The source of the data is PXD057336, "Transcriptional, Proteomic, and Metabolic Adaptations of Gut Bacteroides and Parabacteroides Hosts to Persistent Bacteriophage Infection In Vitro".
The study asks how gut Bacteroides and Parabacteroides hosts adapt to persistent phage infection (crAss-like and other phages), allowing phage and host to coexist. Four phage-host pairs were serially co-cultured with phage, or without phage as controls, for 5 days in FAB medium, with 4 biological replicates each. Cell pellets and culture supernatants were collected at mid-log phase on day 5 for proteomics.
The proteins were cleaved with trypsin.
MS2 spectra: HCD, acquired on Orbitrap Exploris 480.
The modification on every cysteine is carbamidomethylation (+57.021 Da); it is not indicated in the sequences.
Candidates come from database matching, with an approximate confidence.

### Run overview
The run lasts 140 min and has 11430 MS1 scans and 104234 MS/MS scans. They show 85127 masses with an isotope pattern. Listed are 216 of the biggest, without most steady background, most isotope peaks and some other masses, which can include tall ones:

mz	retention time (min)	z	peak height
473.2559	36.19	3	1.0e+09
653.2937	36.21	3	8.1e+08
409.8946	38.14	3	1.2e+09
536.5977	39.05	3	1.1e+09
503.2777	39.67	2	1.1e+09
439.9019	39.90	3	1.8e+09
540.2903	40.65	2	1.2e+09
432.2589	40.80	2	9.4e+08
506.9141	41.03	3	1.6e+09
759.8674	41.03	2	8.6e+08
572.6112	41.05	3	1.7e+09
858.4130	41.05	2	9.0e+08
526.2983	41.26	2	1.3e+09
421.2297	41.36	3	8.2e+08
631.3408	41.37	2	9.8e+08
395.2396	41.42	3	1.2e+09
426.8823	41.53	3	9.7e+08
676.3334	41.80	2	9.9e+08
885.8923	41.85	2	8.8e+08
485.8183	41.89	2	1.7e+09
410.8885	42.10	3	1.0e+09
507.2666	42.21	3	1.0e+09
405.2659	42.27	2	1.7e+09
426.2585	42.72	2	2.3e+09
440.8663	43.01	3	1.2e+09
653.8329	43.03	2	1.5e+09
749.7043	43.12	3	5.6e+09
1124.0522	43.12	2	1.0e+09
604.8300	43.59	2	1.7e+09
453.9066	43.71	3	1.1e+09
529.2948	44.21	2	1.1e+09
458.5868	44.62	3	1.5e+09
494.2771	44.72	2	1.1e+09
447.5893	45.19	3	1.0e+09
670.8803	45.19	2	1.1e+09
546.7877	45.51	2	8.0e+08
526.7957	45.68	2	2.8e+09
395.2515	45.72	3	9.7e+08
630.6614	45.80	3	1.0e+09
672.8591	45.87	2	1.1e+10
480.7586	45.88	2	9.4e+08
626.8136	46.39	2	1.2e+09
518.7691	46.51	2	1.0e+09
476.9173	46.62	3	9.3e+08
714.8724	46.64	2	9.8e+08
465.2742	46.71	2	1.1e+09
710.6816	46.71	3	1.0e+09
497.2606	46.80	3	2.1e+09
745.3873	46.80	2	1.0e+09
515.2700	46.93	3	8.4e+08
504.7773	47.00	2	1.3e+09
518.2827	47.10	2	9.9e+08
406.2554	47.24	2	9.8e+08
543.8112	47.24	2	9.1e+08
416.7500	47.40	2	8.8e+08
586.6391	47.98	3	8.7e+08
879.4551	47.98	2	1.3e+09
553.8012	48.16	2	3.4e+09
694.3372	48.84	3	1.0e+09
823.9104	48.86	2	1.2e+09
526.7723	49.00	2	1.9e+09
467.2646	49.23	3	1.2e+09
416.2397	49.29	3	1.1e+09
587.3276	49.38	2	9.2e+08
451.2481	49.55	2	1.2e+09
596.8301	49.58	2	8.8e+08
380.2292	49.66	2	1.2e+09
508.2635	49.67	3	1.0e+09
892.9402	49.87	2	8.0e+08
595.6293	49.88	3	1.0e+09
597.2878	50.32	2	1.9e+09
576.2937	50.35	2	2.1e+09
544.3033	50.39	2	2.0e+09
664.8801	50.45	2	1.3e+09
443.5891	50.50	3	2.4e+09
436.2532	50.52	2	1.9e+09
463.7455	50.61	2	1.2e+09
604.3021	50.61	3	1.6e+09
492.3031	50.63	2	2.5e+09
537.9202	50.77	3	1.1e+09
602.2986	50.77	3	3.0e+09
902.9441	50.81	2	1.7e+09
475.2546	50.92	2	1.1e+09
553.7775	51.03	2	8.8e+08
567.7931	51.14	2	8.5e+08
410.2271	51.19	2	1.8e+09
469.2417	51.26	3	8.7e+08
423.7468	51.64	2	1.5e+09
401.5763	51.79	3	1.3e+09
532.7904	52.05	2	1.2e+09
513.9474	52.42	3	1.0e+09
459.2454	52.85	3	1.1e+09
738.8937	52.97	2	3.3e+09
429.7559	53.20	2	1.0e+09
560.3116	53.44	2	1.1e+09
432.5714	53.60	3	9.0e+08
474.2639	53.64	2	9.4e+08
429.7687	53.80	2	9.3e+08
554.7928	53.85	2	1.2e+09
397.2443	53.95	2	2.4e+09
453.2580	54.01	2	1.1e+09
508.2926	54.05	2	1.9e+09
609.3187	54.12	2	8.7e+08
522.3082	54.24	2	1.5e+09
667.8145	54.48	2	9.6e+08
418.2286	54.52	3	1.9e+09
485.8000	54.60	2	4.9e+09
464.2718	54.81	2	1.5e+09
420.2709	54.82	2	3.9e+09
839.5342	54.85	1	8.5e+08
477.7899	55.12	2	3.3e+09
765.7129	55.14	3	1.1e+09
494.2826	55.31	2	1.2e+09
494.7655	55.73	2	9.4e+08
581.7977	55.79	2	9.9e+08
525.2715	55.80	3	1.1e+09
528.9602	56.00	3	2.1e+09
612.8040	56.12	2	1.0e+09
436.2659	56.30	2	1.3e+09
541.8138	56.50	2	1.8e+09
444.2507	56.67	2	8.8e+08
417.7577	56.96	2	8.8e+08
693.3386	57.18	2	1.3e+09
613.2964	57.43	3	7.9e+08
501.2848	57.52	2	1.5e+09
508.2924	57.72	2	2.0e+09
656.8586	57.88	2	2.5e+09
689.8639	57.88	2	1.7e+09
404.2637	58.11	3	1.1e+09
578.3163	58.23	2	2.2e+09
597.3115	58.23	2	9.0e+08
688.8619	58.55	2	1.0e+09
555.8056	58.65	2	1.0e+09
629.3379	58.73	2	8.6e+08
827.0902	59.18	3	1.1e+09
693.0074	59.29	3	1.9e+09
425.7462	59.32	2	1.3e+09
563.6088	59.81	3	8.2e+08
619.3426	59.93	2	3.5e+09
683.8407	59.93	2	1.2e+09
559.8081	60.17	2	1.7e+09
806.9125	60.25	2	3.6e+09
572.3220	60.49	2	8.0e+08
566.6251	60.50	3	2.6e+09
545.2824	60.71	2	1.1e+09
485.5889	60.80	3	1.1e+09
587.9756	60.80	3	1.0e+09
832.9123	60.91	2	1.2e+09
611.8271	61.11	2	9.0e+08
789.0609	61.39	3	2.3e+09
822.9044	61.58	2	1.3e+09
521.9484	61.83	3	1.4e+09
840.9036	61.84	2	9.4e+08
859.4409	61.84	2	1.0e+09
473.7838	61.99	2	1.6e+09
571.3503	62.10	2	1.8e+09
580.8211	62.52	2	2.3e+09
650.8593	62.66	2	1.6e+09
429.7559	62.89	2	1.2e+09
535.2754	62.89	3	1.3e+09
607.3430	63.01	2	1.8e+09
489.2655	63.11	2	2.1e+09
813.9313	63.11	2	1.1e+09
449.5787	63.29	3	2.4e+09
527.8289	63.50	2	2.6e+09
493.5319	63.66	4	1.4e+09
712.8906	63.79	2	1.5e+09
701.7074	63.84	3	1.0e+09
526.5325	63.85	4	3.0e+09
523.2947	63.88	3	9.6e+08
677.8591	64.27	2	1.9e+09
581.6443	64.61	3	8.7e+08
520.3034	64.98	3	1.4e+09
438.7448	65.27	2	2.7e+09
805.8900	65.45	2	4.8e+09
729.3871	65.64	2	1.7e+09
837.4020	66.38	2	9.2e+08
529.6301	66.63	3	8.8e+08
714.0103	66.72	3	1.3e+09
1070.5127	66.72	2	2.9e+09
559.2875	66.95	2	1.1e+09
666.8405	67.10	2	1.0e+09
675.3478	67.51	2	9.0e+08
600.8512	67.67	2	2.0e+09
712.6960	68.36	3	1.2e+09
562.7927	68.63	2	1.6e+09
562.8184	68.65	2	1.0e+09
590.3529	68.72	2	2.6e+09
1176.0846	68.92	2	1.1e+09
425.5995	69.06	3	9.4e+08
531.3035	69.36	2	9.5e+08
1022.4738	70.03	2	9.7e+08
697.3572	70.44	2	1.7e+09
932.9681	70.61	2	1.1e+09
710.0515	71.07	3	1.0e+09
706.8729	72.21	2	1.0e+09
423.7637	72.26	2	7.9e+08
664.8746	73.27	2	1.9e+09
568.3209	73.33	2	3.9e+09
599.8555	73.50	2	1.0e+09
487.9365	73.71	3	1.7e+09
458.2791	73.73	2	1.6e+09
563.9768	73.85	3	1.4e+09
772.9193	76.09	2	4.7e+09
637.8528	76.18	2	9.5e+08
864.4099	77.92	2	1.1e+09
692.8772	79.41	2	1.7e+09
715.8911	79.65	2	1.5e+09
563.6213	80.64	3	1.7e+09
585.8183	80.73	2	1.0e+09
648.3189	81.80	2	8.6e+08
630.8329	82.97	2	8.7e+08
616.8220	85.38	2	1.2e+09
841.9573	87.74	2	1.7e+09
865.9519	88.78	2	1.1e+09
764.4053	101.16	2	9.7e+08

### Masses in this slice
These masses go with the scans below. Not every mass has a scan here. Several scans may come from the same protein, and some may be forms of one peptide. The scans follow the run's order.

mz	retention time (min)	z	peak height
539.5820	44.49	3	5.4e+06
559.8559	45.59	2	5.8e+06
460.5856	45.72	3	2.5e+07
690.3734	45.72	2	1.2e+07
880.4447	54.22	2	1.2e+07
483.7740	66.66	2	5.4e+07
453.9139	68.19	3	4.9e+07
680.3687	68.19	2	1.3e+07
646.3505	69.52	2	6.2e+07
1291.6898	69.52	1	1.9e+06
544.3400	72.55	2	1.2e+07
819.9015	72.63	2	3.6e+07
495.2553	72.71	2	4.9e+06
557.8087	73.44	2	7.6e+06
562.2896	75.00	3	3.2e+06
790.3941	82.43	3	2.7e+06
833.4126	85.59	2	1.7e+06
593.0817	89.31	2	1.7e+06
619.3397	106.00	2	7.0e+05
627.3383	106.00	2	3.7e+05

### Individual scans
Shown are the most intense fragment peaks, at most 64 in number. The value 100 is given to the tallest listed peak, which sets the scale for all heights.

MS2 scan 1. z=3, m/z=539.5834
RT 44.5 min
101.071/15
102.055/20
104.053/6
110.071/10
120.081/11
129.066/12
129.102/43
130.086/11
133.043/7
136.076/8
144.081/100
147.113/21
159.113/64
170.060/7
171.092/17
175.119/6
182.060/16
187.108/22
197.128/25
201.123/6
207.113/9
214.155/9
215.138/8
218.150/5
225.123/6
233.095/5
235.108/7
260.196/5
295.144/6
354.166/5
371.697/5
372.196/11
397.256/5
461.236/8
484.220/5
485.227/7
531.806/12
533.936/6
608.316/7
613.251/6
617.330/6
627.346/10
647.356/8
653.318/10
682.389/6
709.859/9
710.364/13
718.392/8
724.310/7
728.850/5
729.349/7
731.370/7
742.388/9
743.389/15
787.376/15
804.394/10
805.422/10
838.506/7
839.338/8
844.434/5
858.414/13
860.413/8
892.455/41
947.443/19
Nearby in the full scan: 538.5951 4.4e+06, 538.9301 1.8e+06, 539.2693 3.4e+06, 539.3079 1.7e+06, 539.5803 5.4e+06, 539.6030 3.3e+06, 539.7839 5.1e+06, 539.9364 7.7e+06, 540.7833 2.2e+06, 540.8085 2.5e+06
Fragment ions: 147.11 = y1+, 260.20 = y2+, 397.26 = y3+, 627.35 = y5+, 787.38 = y6+, 858.41 = y7+, 129.10 = y1-H2O+, 130.09 = y1-NH3+, 485.23 = y8-NH3++, 225.12 = b2-NH3+, 354.17 = b3-NH3+, 484.22 = b4-H2O+, 101.07 = a1+, 214.16 = a2+, 102.06 = imm. E, 104.05 = imm. M, 110.07 = imm. H, 133.04 = imm. C(cam)
Match: QIEMEQACTEHLK
Confidence: 99%

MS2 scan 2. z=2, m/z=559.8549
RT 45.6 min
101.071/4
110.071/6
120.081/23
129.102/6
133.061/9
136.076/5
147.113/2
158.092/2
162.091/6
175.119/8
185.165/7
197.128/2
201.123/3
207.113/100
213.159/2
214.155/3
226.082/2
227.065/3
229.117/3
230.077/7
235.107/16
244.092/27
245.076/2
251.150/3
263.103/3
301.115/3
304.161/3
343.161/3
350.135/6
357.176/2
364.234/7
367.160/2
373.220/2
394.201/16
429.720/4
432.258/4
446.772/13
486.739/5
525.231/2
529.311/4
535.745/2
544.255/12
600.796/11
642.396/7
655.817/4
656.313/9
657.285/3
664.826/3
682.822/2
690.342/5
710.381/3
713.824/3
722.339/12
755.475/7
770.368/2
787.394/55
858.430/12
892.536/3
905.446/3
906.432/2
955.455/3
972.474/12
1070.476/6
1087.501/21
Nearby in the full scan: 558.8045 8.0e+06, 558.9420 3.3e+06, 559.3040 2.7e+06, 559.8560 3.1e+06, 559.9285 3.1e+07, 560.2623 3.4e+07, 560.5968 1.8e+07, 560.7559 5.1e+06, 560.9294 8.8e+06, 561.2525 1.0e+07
Fragment ions: 147.11 = y1+, 432.26 = y3+, 529.31 = y4+, 642.40 = y5+, 755.48 = y6+, 892.54 = y7+, 446.77 = y7++, 364.23 = b3+, 129.10 = y1-H2O+, 110.07 = imm. H
Match: LIHIIPERK
Confidence: 90%

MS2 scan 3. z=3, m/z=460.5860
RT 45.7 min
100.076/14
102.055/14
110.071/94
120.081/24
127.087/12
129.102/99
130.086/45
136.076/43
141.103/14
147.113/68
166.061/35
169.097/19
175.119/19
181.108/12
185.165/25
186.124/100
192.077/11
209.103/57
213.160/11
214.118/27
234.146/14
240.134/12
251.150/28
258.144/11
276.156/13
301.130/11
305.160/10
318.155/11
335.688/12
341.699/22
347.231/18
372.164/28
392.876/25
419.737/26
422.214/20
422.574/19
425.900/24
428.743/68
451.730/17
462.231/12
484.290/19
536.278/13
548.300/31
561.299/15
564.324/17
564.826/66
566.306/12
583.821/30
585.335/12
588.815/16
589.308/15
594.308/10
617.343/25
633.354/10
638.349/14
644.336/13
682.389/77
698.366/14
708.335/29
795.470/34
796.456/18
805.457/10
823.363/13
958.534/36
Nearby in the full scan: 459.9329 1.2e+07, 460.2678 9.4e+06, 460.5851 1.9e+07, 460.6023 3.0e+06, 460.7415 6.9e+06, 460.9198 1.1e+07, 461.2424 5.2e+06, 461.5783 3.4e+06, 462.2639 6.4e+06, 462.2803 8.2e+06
Fragment ions: 147.11 = y1+, 347.23 = y3+, 484.29 = y4+, 585.34 = y5+, 682.39 = y6+, 341.70 = y6++, 795.47 = y7+, 958.53 = y8+, 548.30 = y9++, 583.82 = y10++, 633.35 = y11++, 422.57 = y11+++, 214.12 = b2+, 422.21 = b4+, 698.37 = b6+, 129.10 = y1-H2O+, 130.09 = y1-NH3+, 186.12 = a2+, 181.11 = int(AH-CO), 209.10 = int(AH), 301.13 = int(HY), 372.16 = int(AHY), 110.07 = imm. H, 136.08 = imm. Y
Match: NVAHYLPTHSLK
Confidence: 99%

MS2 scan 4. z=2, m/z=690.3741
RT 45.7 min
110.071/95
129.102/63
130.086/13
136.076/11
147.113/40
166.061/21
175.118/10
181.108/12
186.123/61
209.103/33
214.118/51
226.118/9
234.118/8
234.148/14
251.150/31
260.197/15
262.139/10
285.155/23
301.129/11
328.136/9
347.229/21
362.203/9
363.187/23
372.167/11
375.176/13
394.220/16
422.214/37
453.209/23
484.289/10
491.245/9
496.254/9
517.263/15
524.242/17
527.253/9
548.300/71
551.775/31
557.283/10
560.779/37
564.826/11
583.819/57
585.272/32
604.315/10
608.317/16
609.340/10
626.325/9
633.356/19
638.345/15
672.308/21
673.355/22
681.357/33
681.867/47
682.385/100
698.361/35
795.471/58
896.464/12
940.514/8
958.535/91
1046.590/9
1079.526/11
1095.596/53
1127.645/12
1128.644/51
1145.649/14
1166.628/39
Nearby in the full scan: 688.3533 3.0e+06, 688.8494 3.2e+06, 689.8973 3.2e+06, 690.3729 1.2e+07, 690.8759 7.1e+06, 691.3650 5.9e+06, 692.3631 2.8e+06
The same neutral mass as scan 3, in a different charge state and at about the same time. The peaks in common include that scan's y3+, y4+, y6+, y7+, y8+, y9++, y10++ and y11++.
Fragment ions: 147.11 = y1+, 260.20 = y2+, 347.23 = y3+, 484.29 = y4+, 682.39 = y6+, 795.47 = y7+, 958.54 = y8+, 1095.60 = y9+, 548.30 = y9++, 1166.63 = y10+, 583.82 = y10++, 633.36 = y11++, 214.12 = b2+, 285.16 = b3+, 422.21 = b4+, 585.27 = b5+, 698.36 = b6+, 896.46 = b8+, 517.26 = b9++, 560.78 = b10++, 129.10 = y1-H2O+, 130.09 = y1-NH3+, 551.78 = b10-H2O++, 608.32 = b11-H2O++, 186.12 = a2+, 394.22 = a4+, 557.28 = a5+, 681.87 = precursor-NH3++, 181.11 = int(AH-CO), 209.10 = int(AH), 301.13 = int(HY), 372.17 = int(AHY), 110.07 = imm. H, 136.08 = imm. Y
Match: NVAHYLPTHSLK
Confidence: 99%

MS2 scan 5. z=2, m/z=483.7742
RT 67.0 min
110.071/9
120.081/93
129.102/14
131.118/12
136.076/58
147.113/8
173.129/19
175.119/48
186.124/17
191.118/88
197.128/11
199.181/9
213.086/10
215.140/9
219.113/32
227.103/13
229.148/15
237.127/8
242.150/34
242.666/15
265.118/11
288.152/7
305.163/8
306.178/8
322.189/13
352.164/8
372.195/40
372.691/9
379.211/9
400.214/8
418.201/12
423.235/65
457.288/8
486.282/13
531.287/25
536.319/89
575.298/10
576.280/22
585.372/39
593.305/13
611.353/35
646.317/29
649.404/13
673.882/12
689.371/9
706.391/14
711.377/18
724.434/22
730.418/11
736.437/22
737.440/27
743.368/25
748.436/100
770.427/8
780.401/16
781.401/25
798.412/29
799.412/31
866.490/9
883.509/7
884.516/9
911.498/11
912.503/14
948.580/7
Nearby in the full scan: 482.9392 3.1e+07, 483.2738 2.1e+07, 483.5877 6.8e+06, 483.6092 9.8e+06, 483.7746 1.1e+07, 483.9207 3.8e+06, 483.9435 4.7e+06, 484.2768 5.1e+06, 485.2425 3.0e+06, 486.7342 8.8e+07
Fragment ions: 175.12 = y1+, 242.67 = y4++, 585.37 = y5+, 748.44 = y6+, 219.11 = b2+, 730.42 = y6-H2O+, 191.12 = a2+, 120.08 = imm. F, 136.08 = imm. Y
Match: AFYTPVLR
Confidence: 65%
Other contenders: another sequence or form (prob. 35%)
Probable second peptide in the scan: TNRIPESIITFR (3+, m/z 482.94): 322.19 = y2+, 423.24 = y3+, 536.32 = y4+, 649.40 = y5+, 711.38 = b6+, 736.44 = y6+, 798.41 = b7+, 911.50 = b8+

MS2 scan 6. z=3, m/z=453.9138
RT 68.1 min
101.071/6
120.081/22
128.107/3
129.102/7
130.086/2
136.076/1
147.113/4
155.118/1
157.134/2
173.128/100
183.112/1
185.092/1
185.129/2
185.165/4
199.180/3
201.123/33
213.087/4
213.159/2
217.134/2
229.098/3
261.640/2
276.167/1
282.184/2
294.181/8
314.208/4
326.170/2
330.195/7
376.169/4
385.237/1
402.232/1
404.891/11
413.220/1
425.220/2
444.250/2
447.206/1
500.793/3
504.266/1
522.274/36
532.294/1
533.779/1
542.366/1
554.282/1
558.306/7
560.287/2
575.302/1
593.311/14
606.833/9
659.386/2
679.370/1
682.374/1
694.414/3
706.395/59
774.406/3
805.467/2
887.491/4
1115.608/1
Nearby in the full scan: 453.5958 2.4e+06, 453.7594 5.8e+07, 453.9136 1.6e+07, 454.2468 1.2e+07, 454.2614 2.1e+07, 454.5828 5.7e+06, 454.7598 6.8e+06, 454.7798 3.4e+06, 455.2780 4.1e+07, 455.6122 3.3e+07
Fragment ions: 147.11 = y1+, 659.39 = y5+, 330.20 = y5++, 774.41 = y6+, 887.49 = y7+, 444.25 = y7++, 500.79 = y8++, 1115.61 = y9+, 558.31 = y9++, 606.83 = y10++, 404.89 = y10+++, 129.10 = y1-H2O+, 130.09 = y1-NH3+, 217.13 = a2+, 120.08 = imm. F
Match: FPDILDNRIEK
Confidence: 99%
Probable second peptide in the scan: TVLAPMFK (2+, m/z 453.76): 201.12 = b2+, 294.18 = y2+, 314.21 = b3+, 425.22 = y3+, 522.27 = y4+, 593.31 = y5+, 706.40 = y6+, 805.47 = y7+

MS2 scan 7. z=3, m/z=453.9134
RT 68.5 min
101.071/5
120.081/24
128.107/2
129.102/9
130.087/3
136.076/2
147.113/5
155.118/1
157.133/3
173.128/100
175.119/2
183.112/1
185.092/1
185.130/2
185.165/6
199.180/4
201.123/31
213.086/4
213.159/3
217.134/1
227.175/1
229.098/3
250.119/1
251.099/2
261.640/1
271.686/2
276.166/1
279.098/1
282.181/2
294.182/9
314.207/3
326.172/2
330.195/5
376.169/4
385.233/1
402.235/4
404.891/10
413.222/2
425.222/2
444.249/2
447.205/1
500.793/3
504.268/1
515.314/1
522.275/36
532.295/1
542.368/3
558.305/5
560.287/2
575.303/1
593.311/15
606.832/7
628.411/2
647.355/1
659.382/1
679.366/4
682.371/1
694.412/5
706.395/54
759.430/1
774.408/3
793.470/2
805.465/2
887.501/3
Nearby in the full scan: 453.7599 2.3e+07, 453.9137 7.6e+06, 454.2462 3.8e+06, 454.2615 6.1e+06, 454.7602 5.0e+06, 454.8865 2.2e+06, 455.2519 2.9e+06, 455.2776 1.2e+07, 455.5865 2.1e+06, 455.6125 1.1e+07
The same precursor as scan 6 and at about the same time. Shared peaks include that scan's y5++, y6+, y7+, y7++, y8++, y9++, y10++ and y10+++.
Fragment ions: 147.11 = y1+, 659.38 = y5+, 330.20 = y5++, 774.41 = y6+, 887.50 = y7+, 444.25 = y7++, 500.79 = y8++, 558.31 = y9++, 606.83 = y10++, 404.89 = y10+++, 129.10 = y1-H2O+, 130.09 = y1-NH3+, 217.13 = a2+, 120.08 = imm. F
Match: FPDILDNRIEK
Confidence: 90%
Probable second peptide in the scan: TVLAPMFK (2+, m/z 453.76): 201.12 = b2+, 294.18 = y2+, 314.21 = b3+, 425.22 = y3+, 522.28 = y4+, 593.31 = y5+, 706.40 = y6+, 805.47 = y7+

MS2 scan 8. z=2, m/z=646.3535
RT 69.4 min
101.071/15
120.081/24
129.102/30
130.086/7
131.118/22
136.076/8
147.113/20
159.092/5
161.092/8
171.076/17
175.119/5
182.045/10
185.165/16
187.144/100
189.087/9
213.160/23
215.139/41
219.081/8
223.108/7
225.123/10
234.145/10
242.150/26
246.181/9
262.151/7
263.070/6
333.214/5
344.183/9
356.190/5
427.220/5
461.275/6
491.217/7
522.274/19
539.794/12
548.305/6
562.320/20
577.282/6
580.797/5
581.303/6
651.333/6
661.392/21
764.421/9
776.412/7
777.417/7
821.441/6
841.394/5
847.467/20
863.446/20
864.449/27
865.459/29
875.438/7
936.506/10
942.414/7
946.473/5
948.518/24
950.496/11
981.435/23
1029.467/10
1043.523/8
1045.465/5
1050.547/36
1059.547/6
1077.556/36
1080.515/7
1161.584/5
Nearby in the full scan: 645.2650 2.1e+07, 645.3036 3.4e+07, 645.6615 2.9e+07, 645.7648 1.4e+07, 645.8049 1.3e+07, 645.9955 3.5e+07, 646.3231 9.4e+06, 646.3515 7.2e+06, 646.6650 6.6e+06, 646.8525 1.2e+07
Fragment ions: 147.11 = y1+, 246.18 = y2+, 333.21 = y3+, 461.28 = y4+, 562.32 = y5+, 661.39 = y6+, 847.47 = y7+, 948.52 = y8+, 1077.56 = y9+, 215.14 = b2+, 344.18 = b3+, 129.10 = y1-H2O+, 130.09 = y1-NH3+, 1059.55 = y9-H2O+, 427.22 = b4-H2O+, 187.14 = a2+, 101.07 = imm. Q, 159.09 = imm. W
Match: TLETWVTQSVK
Confidence: 90%

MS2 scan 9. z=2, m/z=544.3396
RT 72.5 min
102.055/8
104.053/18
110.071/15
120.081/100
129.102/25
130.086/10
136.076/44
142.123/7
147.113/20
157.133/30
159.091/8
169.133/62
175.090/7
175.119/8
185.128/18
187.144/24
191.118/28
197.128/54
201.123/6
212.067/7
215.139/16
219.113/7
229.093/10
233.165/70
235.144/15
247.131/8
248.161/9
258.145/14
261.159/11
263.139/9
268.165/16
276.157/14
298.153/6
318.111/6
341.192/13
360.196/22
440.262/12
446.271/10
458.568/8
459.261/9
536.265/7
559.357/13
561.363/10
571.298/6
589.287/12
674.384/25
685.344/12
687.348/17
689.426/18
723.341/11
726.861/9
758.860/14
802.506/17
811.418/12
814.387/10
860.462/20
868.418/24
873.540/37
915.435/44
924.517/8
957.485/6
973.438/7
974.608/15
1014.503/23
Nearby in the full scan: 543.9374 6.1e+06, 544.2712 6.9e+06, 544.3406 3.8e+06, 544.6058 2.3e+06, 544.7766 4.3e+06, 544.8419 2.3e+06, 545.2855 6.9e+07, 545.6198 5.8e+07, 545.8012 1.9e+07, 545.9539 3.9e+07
Fragment ions: 147.11 = y1+, 248.16 = y2+, 561.36 = y5+, 689.43 = y6+, 802.51 = y7+, 873.54 = y8+, 215.14 = b2+, 129.10 = y1-H2O+, 130.09 = y1-NH3+, 197.13 = b2-H2O+, 268.17 = b3-H2O+, 187.14 = a2+
Match: LTALQSLITK
Confidence: 99%
Probable second peptide in the scan: FIPVYVTENMVGHK (3+, m/z 545.29): 261.16 = b2+, 341.19 = y3+, 440.26 = y4+, 571.30 = y5+, 685.34 = y6+, 814.39 = y7+, 915.44 = y8+, 1014.50 = y9+

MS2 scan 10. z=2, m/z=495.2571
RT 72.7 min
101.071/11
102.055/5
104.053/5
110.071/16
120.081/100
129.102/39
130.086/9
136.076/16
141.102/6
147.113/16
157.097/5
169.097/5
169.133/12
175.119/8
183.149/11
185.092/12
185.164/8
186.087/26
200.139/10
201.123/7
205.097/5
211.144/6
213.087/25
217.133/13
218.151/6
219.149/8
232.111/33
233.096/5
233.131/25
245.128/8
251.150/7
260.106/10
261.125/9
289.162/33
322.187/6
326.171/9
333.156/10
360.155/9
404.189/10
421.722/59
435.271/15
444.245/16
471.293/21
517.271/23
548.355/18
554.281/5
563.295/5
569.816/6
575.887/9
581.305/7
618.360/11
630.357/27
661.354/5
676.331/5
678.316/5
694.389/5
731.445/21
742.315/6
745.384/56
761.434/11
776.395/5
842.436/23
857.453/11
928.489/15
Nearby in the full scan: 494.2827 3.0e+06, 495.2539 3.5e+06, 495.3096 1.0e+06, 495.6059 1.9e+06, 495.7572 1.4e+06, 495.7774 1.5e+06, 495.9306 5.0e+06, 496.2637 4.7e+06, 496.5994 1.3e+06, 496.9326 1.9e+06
Compared with scan 7, the neutral mass is about 370.22 Da lighter. Moved by the same mass, divided by the ion's charge: scan 7's y5+ to 289.16 (y2+ here), y6+ to 404.19 (y3+ here), y7+ to 517.27 (y4+ here), y10++ to 421.72 (y7++ here).
Fragment ions: 175.12 = y1+, 289.16 = y2+, 404.19 = y3+, 517.27 = y4+, 630.36 = y5+, 745.38 = y6+, 842.44 = y7+, 421.72 = y7++, 245.13 = b2+, 360.16 = b3+, 217.13 = a2+, 326.17 = int(PDI), 554.28 = int(PDILD), 120.08 = imm. F
Match: FPDILDNR
Confidence: 99%
Probable second peptide in the scan: M[Oxidation]ISPLAYIHPEAK (3+, m/z 495.93): 147.11 = y1+, 218.15 = y2+, 261.13 = b2+, 444.25 = y4+, 581.31 = y5+, 694.39 = y6+, 857.45 = y7+, 928.49 = y8+

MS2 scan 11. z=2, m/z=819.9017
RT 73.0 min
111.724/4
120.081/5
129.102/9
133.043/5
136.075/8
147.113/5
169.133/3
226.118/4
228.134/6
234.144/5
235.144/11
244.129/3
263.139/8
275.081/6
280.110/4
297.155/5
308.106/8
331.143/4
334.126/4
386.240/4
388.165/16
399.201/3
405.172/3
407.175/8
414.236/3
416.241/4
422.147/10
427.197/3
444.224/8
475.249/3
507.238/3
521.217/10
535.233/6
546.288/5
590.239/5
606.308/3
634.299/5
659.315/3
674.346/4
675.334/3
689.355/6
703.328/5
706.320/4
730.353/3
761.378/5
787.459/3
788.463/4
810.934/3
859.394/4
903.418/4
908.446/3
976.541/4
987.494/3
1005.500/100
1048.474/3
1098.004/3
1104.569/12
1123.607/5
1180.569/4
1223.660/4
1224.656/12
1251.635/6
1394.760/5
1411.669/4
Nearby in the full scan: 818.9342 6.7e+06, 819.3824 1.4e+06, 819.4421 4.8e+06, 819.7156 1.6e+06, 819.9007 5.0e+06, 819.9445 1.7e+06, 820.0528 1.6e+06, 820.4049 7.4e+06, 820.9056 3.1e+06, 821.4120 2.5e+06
Fragment ions: 147.11 = y1+, 475.25 = y4+, 546.29 = y5+, 674.35 = y7+, 761.38 = y8+, 908.45 = y9+, 1005.50 = y10+, 1104.57 = y11+, 1251.64 = y12+, 1411.67 = y13+, 228.13 = b2+, 388.17 = b3+, 535.23 = b4+, 634.30 = b5+, 129.10 = y1-H2O+, 987.49 = y10-H2O+, 507.24 = a4+, 606.31 = a5+, 275.08 = int(NC), 280.11 = int(CF-CO), 308.11 = int(CF), 407.18 = int(CFV), 422.15 = int(NCF), 521.22 = int(NCFV), 120.08 = imm. F, 133.04 = imm. C(cam)
Match: INCFVPFSGAAQAEK
Confidence: 99%

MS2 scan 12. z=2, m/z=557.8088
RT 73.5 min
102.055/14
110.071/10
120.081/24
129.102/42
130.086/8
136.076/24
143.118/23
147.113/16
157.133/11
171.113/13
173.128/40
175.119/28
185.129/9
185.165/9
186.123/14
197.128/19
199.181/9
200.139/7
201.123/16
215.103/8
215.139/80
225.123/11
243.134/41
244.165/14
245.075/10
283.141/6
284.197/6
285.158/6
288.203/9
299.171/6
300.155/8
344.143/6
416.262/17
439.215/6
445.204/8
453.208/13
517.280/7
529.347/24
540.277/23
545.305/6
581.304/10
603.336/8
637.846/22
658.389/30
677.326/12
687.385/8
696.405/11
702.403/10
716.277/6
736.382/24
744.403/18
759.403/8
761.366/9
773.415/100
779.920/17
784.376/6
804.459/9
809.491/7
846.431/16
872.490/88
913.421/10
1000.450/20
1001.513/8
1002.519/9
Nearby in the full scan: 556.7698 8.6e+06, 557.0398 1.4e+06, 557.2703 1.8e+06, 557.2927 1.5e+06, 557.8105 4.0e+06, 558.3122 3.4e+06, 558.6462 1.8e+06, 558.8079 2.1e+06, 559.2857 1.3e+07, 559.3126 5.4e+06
Fragment ions: 175.12 = y1+, 288.20 = y2+, 416.26 = y3+, 529.35 = y4+, 658.39 = y5+, 773.42 = y6+, 872.49 = y7+, 243.13 = b2+, 225.12 = b2-H2O+, 439.22 = b4-H2O+, 102.06 = a1+, 215.14 = a2+, 215.10 = int(VD), 245.08 = int(DE), 344.14 = int(VDE)
Match: ELVDELQLR
Confidence: 99%

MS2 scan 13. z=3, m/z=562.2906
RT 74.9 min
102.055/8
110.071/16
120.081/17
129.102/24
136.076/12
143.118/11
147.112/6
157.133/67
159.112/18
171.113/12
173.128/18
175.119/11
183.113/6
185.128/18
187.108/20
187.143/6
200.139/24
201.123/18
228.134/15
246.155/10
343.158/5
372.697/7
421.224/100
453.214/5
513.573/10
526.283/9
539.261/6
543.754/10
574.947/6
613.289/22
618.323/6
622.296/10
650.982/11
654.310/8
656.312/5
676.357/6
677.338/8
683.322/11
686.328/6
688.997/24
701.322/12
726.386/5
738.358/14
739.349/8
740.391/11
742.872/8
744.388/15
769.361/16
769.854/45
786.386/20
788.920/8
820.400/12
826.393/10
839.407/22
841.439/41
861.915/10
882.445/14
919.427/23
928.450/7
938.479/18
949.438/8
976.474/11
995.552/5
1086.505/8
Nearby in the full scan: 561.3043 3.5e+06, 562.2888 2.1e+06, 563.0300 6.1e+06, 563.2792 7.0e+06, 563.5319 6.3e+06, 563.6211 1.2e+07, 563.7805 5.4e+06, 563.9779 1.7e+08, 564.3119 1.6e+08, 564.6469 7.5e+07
Fragment ions: 175.12 = y1+, 539.26 = y4+, 928.45 = y7+, 686.33 = y11++, 742.87 = y12++, 786.39 = y13++, 201.12 = b2+, 613.29 = y10-NH3++, 183.11 = b2-H2O+, 173.13 = a2+, 102.06 = imm. E, 120.08 = imm. F, 136.08 = imm. Y
Match: ISLEEGKEFLSNYR
Confidence: 90%

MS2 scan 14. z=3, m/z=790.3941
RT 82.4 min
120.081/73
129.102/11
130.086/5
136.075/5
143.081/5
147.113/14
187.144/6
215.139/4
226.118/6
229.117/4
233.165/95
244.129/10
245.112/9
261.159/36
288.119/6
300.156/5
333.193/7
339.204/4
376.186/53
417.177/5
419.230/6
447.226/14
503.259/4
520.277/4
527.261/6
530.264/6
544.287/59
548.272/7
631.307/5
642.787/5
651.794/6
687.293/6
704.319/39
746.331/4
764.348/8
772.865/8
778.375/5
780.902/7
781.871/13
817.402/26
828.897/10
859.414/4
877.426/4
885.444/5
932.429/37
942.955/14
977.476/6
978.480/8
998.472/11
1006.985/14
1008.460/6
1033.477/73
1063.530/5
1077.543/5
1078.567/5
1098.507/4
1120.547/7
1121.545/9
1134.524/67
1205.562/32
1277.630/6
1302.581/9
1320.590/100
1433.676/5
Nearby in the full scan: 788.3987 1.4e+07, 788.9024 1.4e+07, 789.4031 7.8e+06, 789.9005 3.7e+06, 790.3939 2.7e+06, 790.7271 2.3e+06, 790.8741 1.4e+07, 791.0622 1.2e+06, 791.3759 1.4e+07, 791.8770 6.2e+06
Fragment ions: 147.11 = y1+, 778.38 = y14++, 828.90 = y15++, 885.44 = y16++, 942.96 = y17++, 1006.99 = y18++, 1063.53 = y19++, 143.08 = b2+, 244.13 = b3+, 129.10 = y1-H2O+, 130.09 = y1-NH3+, 998.47 = y18-NH3++, 226.12 = b3-H2O+, 339.20 = b4-H2O+, 120.08 = imm. F
Match: AATLQDITCDSDGKIANFISTK
Confidence: 90%
Probable second peptide in the scan: FLDATTDICPNWK (2+, m/z 790.87): 261.16 = b2+, 333.19 = y2+, 376.19 = b3+, 447.23 = b4+, 544.29 = y4+, 548.27 = b5+, 704.32 = y5+, 764.35 = b7+, 817.40 = y6+, 877.43 = b8+, 932.43 = y7+, 1033.48 = y8+, 1134.52 = y9+, 1205.56 = y10+, 1320.59 = y11+, 1433.68 = y12+

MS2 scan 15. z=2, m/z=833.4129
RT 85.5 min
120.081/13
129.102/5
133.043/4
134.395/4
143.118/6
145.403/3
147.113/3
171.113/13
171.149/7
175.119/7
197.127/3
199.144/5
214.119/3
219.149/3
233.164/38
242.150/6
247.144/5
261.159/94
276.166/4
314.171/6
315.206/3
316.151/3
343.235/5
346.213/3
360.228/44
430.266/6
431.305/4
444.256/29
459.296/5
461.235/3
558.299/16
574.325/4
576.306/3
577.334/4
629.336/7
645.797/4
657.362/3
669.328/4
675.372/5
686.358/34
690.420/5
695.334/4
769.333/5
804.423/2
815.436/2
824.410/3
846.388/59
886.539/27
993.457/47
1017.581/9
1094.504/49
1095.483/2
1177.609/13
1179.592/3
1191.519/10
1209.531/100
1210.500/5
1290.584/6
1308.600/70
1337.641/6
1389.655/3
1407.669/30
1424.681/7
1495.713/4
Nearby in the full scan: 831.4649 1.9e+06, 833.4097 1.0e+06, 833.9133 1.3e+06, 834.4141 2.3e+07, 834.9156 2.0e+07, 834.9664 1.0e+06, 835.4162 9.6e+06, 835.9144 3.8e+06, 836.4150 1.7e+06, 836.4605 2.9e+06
Fragment ions: 147.11 = y1+, 343.24 = y3+, 430.27 = y4+, 577.33 = y5+, 690.42 = y6+, 886.54 = y8+, 1017.58 = y9+, 1177.61 = y10+, 1337.64 = y11+, 669.33 = y11++, 1424.68 = y12+, 1495.71 = y13+, 171.11 = b2+, 242.15 = b3+, 129.10 = y1-H2O+, 143.12 = a2+, 824.41 = precursor-H2O++, 120.08 = imm. F, 133.04 = imm. C(cam)
Match: VAASCCMPVLFSPVK
Confidence: 99%

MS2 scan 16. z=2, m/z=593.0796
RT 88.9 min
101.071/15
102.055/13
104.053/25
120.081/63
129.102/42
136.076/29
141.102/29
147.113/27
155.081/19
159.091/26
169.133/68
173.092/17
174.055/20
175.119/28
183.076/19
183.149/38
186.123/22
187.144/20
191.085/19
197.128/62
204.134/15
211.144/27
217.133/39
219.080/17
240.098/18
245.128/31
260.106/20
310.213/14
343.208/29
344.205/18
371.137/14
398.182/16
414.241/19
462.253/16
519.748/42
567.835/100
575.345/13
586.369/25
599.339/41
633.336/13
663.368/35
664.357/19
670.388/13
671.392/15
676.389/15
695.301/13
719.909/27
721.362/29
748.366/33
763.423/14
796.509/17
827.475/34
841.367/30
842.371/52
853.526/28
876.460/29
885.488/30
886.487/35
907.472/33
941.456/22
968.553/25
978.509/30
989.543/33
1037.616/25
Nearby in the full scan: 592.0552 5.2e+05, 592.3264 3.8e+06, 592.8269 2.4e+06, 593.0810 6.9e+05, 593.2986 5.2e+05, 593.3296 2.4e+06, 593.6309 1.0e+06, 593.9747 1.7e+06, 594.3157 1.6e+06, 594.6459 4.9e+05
Fragment ions: -
Match: no reliable match

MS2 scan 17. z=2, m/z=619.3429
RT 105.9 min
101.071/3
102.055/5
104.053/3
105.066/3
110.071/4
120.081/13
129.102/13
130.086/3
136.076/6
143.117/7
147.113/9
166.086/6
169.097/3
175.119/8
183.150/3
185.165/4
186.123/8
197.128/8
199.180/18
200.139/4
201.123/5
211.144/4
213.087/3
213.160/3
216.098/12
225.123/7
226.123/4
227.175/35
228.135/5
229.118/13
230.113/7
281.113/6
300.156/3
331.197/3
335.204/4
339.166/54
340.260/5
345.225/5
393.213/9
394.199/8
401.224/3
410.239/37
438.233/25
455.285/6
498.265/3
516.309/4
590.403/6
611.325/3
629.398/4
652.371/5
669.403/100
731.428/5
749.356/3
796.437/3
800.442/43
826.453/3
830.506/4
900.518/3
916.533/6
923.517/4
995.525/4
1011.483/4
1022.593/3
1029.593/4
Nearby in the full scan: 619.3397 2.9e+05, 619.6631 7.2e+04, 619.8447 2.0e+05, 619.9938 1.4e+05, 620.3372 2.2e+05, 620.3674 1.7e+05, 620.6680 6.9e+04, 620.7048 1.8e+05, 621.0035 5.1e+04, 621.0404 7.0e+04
Fragment ions: 175.12 = y1+, 345.23 = y3+, 669.40 = y6+, 335.20 = y6++, 800.44 = y7+, 225.12 = b2+, 339.17 = b3+, 438.23 = b4+, 652.37 = y6-NH3+, 197.13 = a2+, 410.24 = a4+, 200.14 = int(LN-CO), 228.14 = int(LN), 101.07 = imm. Q, 104.05 = imm. M
Match: [Gln->pyro-Glu]-QLNVMPNIGIR
Confidence: 99%

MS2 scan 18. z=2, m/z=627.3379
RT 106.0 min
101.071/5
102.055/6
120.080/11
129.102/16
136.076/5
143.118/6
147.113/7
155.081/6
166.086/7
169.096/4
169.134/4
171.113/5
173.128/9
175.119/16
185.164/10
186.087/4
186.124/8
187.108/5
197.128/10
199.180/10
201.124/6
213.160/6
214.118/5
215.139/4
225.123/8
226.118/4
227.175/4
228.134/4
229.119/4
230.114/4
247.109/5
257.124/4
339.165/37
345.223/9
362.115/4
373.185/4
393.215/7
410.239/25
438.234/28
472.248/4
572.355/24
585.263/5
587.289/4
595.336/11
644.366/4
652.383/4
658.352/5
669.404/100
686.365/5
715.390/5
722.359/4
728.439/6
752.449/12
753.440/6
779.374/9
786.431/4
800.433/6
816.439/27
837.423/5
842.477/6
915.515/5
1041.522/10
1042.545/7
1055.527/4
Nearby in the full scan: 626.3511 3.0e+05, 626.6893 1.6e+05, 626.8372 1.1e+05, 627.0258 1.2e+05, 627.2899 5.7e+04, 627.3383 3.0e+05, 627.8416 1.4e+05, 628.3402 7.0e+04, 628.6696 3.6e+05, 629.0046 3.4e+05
Relative to scan 17, the neutral mass is about 15.99 Da heavier. The peaks in common include that scan's b2+, b3+, b4+, y1+, y3+ and y6+. Shifted by that mass: that scan's y7+ to 816.44.
Fragment ions: 175.12 = y1+, 345.22 = y3+, 572.36 = y5+, 669.40 = y6+, 816.44 = y7+, 915.52 = y8+, 225.12 = b2+, 339.17 = b3+, 438.23 = b4+, 585.26 = b5+, 652.38 = y6-NH3+, 197.13 = a2+, 410.24 = a4+, 595.34 = precursor-CH4SO++, 143.12 = int(IG-CO), 171.11 = int(IG), 186.12 = int(NV-CO), 214.12 = int(NV), 228.13 = int(LN), 247.11 = int(VM[Oxidation]), 101.07 = imm. Q
Match: [Gln->pyro-Glu]-QLNVM[Oxidation]PNIGIR
Confidence: 99%

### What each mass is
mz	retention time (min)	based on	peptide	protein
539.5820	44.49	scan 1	QIEMEQACTEHLK	Glycosyltransferase family 2 protein (A0A412YLL5)
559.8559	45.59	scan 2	LIHIIPERK	Glycosyltransferase family 2 protein (A0A412YLL5)
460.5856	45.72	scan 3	NVAHYLPTHSLK	speA
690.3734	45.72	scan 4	NVAHYLPTHSLK	speA
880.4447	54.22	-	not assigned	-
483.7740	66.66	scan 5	AFYTPVLR (uncertain)	Glycosyltransferase family 2 protein (A0A412YLL5), if the peptide is right
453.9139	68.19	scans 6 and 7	FPDILDNRIEK	speA
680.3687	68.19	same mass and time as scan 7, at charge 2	FPDILDNRIEK	speA
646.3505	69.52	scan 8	TLETWVTQSVK	speA
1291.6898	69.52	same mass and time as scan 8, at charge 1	TLETWVTQSVK	speA
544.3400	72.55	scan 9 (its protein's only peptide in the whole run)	LTALQSLITK	histidine kinase (A0A3E4KX57) (rests on one peptide)
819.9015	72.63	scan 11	INCFVPFSGAAQAEK	Glycosyltransferase family 2 protein (A0A412YLL5)
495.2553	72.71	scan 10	FPDILDNR	speA
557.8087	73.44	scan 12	ELVDELQLR	speA
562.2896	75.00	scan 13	ISLEEGKEFLSNYR	speA
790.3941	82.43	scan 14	AATLQDITCDSDGKIANFISTK	speA
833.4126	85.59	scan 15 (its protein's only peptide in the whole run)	VAASCCMPVLFSPVK	Phospholipase (A0A414LA94) (rests on one peptide)
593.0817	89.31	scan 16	not assigned	-
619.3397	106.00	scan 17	[Gln->pyro-Glu]-QLNVMPNIGIR	speA
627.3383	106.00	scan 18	[Gln->pyro-Glu]-QLNVM[Oxidation]PNIGIR	speA

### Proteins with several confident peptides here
- Scans 1, 2 and 11: 3 peptides of Glycosyltransferase family 2 protein (DWW10_01380, A0A412YLL5, Bacteroides intestinalis). These scans cover residues 4-18, 210-222 and 301-309 of its 488 residues. Scan 5 may belong here too.
- Scans 3, 4, 6, 7, 8, 10, 12, 13, 14, 17 and 18: 8 peptides of Biosynthetic arginine decarboxylase (speA, A0A412YLS2, Bacteroides intestinalis). These scans cover residues 46-54, 64-74, 186-196, 491-524, 593-603 and 607-620 of its 630 residues.